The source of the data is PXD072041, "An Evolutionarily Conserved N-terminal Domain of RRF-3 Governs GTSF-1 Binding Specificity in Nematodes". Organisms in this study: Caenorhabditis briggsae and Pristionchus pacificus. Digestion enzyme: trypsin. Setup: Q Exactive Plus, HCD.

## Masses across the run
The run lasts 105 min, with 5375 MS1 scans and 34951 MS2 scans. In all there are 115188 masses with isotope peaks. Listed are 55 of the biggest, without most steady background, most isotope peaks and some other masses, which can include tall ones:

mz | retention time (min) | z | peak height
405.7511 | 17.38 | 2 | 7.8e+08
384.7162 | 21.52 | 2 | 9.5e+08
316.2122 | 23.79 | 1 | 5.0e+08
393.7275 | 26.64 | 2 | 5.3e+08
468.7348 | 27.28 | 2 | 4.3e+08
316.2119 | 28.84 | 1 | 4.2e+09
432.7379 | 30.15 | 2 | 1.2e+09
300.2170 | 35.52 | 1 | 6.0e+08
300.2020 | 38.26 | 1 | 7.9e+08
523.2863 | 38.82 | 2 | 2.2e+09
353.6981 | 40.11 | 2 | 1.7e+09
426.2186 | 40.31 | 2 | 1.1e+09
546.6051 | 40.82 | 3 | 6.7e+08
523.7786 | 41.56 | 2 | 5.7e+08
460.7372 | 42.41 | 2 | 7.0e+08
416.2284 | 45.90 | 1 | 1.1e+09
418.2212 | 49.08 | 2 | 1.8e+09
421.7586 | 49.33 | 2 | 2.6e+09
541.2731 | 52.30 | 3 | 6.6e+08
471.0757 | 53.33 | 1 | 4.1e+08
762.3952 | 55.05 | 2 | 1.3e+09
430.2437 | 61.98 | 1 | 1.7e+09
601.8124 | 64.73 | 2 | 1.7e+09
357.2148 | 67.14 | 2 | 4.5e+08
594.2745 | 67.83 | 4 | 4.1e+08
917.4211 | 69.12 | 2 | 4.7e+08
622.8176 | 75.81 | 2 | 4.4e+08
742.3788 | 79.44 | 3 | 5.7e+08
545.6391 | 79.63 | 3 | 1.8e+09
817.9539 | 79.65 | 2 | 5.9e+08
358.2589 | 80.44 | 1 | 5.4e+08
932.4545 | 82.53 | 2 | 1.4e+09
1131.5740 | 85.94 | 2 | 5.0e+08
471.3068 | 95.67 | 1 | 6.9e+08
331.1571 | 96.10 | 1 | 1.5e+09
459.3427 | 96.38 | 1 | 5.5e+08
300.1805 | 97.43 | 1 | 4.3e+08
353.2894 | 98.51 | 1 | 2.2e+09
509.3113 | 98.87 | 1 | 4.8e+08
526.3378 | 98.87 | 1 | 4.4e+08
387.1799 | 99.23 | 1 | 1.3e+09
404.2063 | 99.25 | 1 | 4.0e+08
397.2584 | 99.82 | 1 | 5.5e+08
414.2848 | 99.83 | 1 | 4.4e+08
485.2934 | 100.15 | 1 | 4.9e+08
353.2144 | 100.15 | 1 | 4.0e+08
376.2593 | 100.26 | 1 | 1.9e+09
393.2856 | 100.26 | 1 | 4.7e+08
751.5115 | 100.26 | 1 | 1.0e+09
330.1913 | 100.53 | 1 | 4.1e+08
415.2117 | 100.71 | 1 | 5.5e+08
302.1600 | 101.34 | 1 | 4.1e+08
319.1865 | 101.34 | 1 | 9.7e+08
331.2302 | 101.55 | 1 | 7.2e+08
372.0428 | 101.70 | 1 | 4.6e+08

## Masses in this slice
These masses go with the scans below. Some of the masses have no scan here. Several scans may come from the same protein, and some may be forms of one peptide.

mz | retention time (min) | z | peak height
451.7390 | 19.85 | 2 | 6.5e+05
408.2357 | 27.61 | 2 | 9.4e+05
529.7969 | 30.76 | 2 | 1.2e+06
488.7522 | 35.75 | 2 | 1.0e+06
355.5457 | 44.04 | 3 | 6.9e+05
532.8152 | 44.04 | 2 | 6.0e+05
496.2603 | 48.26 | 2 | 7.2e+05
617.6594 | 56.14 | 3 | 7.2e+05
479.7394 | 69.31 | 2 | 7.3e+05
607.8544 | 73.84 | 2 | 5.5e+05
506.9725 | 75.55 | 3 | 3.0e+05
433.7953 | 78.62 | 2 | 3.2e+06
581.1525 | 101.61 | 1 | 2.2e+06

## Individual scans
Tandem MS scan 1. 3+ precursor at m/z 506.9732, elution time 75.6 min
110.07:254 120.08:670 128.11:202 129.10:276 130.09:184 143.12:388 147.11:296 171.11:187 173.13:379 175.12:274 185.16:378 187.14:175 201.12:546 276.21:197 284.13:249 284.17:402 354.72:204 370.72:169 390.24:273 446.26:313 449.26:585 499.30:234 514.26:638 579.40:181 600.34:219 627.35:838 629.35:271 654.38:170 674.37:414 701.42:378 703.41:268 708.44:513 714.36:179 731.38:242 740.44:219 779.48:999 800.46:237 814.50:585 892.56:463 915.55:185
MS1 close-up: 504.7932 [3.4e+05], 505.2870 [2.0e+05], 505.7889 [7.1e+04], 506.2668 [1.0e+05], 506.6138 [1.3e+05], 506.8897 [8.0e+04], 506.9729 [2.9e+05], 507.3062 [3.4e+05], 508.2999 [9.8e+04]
Assigned peaks: 147.11 y1+; 284.17 y2+; 514.26 y4+; 627.35 y5+; 740.44 y6+; 370.72 y6++; 703.41 y12++; 579.40 b5+; 708.44 b6+; 354.72 b6++; 779.48 b7+; 390.24 b7++; 892.56 b8+; 129.10 y1-H2O+; 130.09 y1-NH3+; 185.16 a2+; 110.07 imm H
Proposed peptide: IVRPLEALLTEHK
ID confidence: 99%

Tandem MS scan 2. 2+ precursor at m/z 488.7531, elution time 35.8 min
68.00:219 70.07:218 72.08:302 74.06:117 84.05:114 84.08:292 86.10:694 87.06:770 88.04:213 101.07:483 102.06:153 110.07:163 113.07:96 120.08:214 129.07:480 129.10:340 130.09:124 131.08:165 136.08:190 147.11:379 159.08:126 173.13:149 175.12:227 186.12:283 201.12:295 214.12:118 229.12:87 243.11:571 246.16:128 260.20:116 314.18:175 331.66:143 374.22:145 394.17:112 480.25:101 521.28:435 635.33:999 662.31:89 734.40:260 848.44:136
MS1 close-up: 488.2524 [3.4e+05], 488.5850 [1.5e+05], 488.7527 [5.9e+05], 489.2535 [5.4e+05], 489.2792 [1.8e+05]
Assigned peaks: 175.12 y1+; 246.16 y2+; 374.22 y3+; 521.28 y4+; 635.33 y5+; 734.40 y6+; 848.44 y7+; 129.07 b2+; 243.11 b3+; 101.07 a2+; 186.12 int(NV-CO); 214.12 int(NV); 72.08 imm V; 84.05 imm Q-NH3; 87.06 imm N; 120.08 imm F
Proposed peptide: GANVNFQAR
ID confidence: 99%

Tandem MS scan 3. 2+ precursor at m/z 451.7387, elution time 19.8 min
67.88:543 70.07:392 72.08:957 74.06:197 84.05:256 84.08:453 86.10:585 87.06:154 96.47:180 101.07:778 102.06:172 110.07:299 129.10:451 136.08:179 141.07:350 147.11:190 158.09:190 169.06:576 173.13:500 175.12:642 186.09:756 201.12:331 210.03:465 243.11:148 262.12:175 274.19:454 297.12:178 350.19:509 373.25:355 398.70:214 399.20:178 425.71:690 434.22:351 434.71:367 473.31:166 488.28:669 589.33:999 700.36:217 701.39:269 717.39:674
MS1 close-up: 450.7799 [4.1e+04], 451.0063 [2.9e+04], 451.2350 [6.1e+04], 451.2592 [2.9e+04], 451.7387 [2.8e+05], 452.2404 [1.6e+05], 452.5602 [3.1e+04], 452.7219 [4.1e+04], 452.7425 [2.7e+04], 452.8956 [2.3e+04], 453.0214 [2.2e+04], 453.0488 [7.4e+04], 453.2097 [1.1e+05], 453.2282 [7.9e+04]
Assigned peaks: 175.12 y1+; 274.19 y2+; 373.25 y3+; 488.28 y4+; 589.33 y5+; 717.39 y6+; 186.09 b2+; 700.36 y6-NH3+; 350.19 y6-H2O++; 169.06 b2-NH3+; 297.12 b3-NH3+; 158.09 a2+; 243.11 int(NQ); 72.08 imm V; 74.06 imm T; 84.05 imm Q-NH3; 87.06 imm N; 101.07 imm Q
Proposed peptide: ANQTDVVR
ID confidence: 99%

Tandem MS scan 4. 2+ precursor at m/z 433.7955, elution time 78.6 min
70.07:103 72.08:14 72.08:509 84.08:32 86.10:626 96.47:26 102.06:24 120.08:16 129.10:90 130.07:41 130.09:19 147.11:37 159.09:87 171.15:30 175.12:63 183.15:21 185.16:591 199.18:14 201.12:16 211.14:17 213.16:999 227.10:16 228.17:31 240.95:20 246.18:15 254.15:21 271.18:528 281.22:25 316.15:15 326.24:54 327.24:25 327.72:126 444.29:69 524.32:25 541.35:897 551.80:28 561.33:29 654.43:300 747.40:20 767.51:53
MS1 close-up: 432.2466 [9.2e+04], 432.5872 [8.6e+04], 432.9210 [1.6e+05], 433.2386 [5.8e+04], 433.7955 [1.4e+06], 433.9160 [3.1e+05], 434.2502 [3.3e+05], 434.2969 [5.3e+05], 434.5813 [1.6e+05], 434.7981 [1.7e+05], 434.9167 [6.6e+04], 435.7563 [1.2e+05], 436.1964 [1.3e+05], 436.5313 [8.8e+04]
Assigned peaks: 175.12 y1+; 444.29 y4+; 541.35 y5+; 271.18 y5++; 654.43 y6+; 327.72 y6++; 767.51 y7+; 213.16 b2+; 326.24 b3+; 524.32 y5-NH3+; 185.16 a2+; 183.15 int(LP-CO); 211.14 int(LP); 254.15 int(PGV); 70.07 imm P; 72.08 imm V; 86.10 imm L/I
Proposed peptide: VLLPGVLR
ID confidence: 98%

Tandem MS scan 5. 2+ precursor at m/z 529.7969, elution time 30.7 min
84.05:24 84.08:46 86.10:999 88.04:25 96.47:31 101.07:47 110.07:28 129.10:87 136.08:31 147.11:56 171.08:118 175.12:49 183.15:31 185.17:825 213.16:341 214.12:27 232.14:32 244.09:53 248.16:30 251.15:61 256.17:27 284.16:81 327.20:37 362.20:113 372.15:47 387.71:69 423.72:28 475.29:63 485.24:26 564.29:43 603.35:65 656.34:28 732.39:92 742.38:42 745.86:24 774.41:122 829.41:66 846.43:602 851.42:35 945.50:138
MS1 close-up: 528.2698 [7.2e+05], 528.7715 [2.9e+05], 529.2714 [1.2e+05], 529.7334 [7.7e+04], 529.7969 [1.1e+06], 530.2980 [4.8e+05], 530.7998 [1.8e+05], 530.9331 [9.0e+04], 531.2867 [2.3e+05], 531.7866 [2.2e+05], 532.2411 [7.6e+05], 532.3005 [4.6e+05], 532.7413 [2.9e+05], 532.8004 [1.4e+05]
Assigned peaks: 147.11 y1+; 248.16 y2+; 362.20 y3+; 475.29 y4+; 603.35 y5+; 732.39 y6+; 846.43 y7+; 423.72 y7++; 945.50 y8+; 213.16 b2+; 327.20 b3+; 129.10 y1-H2O+; 829.41 y7-NH3+; 185.17 a2+; 214.12 int(VN); 244.09 int(NE); 372.15 int(NEQ); 485.24 int(NEQI); 84.05 imm E-H2O; 84.08 imm K-NH3; 86.10 imm L/I; 101.07 imm Q
Proposed peptide: IVNEQINTK
ID confidence: 99%

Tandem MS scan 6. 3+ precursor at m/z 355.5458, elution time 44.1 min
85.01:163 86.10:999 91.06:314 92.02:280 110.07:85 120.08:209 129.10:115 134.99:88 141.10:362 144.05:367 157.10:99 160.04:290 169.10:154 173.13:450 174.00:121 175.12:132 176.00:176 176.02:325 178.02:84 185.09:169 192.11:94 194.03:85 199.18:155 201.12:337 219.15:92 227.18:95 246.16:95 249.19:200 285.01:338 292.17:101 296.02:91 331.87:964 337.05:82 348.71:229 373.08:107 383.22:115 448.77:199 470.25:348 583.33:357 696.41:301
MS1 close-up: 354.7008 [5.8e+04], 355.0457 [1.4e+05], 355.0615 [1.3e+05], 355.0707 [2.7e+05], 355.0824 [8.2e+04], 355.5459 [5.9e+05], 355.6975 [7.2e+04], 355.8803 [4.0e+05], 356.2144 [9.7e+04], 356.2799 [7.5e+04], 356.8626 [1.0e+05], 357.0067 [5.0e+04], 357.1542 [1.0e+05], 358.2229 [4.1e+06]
Assigned peaks: 175.12 y1+; 246.16 y2+; 383.22 y3+; 192.11 y3++; 470.25 y4+; 583.33 y5+; 292.17 y5++; 696.41 y6+; 348.71 y6++; 448.77 y8++; 331.87 y9+++; 169.10 b2+; 141.10 a2+; 86.10 imm L/I; 110.07 imm H
Proposed peptide: APSIILSHAR
ID confidence: 99%

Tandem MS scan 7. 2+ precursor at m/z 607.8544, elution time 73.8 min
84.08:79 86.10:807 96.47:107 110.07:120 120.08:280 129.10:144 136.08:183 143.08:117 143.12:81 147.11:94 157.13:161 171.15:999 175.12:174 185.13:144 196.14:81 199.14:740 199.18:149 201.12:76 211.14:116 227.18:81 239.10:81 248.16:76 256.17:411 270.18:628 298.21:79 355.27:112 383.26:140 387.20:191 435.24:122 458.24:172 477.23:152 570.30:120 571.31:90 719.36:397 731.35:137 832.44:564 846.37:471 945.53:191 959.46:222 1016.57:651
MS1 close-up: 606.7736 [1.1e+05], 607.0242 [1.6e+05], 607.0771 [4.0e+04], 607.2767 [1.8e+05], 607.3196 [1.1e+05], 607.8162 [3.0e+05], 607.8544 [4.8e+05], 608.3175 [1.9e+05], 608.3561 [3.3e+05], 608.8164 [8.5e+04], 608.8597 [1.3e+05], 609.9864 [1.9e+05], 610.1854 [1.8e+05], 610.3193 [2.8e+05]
Assigned peaks: 147.11 y1+; 248.16 y2+; 477.23 y4+; 719.36 y6+; 832.44 y7+; 945.53 y8+; 1016.57 y9+; 199.14 b2+; 270.18 b3+; 383.26 b4+; 129.10 y1-H2O+; 171.15 a2+; 355.27 a4+; 157.13 int(AI-CO); 185.13 int(AI); 199.18 int(IL-CO); 227.18 int(IL); 298.21 int(AIL); 84.08 imm K-NH3; 86.10 imm L/I
Proposed peptide: VVAILLENDTK
ID confidence: 99%

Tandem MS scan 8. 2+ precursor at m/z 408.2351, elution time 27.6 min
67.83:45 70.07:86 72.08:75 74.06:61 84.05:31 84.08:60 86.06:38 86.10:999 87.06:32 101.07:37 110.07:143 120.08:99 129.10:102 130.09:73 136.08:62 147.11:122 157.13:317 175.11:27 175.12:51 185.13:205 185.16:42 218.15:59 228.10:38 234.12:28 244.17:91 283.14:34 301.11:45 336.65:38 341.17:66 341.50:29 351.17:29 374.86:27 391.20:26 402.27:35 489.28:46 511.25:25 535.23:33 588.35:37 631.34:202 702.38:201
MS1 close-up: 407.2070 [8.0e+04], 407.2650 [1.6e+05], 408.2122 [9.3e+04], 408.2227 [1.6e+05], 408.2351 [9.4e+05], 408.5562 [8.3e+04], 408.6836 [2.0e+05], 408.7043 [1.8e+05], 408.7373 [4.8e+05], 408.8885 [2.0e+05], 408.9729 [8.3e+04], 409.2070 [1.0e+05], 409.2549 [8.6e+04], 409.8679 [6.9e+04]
Assigned peaks: 147.11 y1+; 218.15 y2+; 402.27 y4+; 631.34 y6+; 702.38 y7+; 185.13 b2+; 129.10 y1-H2O+; 130.09 y1-NH3+; 157.13 a2+; 301.11 int(AND); 84.08 imm K-NH3; 86.10 imm L/I; 87.06 imm N
Proposed peptide: LANDALAK
ID confidence: 99%

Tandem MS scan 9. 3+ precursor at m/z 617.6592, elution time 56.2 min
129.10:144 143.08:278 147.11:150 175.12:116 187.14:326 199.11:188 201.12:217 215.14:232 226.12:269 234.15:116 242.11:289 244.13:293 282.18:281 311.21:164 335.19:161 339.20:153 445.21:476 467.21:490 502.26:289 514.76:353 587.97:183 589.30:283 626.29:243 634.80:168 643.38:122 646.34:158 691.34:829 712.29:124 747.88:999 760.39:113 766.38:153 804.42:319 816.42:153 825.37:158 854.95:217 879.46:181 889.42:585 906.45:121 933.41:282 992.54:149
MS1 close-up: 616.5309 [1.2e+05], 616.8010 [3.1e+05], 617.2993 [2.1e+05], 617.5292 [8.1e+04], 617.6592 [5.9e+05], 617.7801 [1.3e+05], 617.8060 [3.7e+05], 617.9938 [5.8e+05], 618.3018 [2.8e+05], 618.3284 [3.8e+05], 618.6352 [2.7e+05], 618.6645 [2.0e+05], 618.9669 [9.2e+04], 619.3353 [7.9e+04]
Assigned peaks: 147.11 y1+; 234.15 y2+; 335.19 y3+; 646.34 y6+; 760.39 y7+; 634.80 y11++; 691.34 y12++; 747.88 y13++; 804.42 y14++; 854.95 y15++; 143.08 b2+; 244.13 b3+; 129.10 y1-H2O+; 626.29 y11-NH3++; 226.12 b3-H2O+; 339.20 b4-H2O+; 187.14 int(TL-CO); 201.12 int(VT); 215.14 int(TL)
Proposed peptide: AATLLLQNEHNPDVTSK
ID confidence: 99%

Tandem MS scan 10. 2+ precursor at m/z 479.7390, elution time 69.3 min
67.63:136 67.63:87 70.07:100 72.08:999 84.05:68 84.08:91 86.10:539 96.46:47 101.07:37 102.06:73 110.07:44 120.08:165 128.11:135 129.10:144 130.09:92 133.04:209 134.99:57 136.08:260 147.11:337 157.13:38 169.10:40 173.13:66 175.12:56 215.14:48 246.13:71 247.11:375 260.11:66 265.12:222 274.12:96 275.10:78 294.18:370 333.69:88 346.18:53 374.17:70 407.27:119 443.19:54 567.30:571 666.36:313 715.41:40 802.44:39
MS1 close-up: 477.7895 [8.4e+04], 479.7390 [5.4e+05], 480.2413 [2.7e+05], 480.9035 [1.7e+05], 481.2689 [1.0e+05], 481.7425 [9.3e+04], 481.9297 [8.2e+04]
Assigned peaks: 147.11 y1+; 294.18 y2+; 407.27 y3+; 567.30 y4+; 666.36 y5+; 333.69 y5++; 129.10 y1-H2O+; 130.09 y1-NH3+; 275.10 b2-H2O+; 374.17 b3-H2O+; 102.06 a1+; 265.12 a2+; 246.13 int(C(+57.02)I-CO); 260.11 int(VC(+57.02)); 274.12 int(C(+57.02)I); 72.08 imm V; 84.05 imm E-H2O; 84.08 imm K-NH3; 86.10 imm L/I; 120.08 imm F; 133.04 imm C(cam); 136.08 imm Y
Proposed peptide: EYVC(+57.02)IFK
ID confidence: 95%

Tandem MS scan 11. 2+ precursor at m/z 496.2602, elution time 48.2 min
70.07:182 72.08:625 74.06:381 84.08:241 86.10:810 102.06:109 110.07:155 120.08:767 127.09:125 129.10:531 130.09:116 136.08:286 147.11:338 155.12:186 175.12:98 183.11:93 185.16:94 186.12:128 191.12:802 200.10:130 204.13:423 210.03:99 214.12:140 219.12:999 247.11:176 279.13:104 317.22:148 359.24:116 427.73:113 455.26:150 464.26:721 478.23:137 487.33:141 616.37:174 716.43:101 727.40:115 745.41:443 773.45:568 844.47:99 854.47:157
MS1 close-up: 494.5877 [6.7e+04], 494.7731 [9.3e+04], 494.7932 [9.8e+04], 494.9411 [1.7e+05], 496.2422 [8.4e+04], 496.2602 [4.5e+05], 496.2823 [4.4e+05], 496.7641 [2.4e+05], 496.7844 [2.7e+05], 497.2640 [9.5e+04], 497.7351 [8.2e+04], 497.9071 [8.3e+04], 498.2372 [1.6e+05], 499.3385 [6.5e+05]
Assigned peaks: 147.11 y1+; 204.13 y2+; 317.22 y3+; 487.33 y5+; 616.37 y6+; 745.41 y7+; 844.47 y8+; 247.11 b2+; 129.10 y1-H2O+; 130.09 y1-NH3+; 186.12 y2-H2O+; 727.40 y7-H2O+; 183.11 b2-CH4SO+; 219.12 a2+; 464.26 precursor-CH4SO++; 72.08 imm V; 84.08 imm K-NH3; 86.10 imm L/I; 102.06 imm E
Proposed peptide: M(+15.99)VEEGLLGK
ID confidence: 99%

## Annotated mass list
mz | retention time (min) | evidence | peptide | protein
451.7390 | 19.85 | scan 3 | ANQTDVVR | Unc-44 (A0A2A6CAS0)
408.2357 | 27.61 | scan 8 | LANDALAK | Uncharacterized protein (A0A8R1ZCL3)
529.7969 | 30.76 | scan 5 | IVNEQINTK | Uncharacterized protein (A0A8R1ZCL3)
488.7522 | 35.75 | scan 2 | GANVNFQAR | Unc-44 (A0A2A6CAS0)
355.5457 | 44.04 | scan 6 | APSIILSHAR | Uncharacterized protein (A0A8R1ZCL3)
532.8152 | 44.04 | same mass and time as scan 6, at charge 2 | APSIILSHAR | Uncharacterized protein (A0A8R1ZCL3)
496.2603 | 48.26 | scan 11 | M(+15.99)VEEGLLGK | Palmitoyl-protein thioesterase 1 (A0A2A6CHW5)
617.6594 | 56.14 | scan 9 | AATLLLQNEHNPDVTSK | Unc-44 (A0A2A6CAS0)
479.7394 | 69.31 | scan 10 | EYVC(+57.02)IFK | Palmitoyl-protein thioesterase 1 (A0A2A6CHW5)
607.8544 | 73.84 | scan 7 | VVAILLENDTK | Unc-44 (A0A2A6CAS0)
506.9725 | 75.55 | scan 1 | IVRPLEALLTEHK | Palmitoyl-protein thioesterase 1 (A0A2A6CHW5)
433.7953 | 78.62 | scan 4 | VLLPGVLR | Palmitoyl-protein thioesterase 1 (A0A2A6CHW5)
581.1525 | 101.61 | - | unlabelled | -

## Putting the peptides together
- Scans 1, 4, 10 and 11: 4 peptides of Palmitoyl-protein thioesterase 1 (WBGene00283103, A0A2A6CHW5, Pristionchus pacificus). These scans cover residues 536-542, 669-681, 699-706 and 776-784 of its 866 residues.
- Scans 2, 3, 7 and 9: 4 peptides of Unc-44 (WBGene00095954, A0A2A6CAS0, Pristionchus pacificus). These scans cover residues 170-180, 199-215, 240-248 and 458-465 of its 7371 residues.
- Scans 5, 6 and 8: 3 peptides of Uncharacterized protein (WBGene00306035, A0A8R1ZCL3, Pristionchus pacificus). These scans cover residues 246-254, 648-657 and 739-746 of its 799 residues.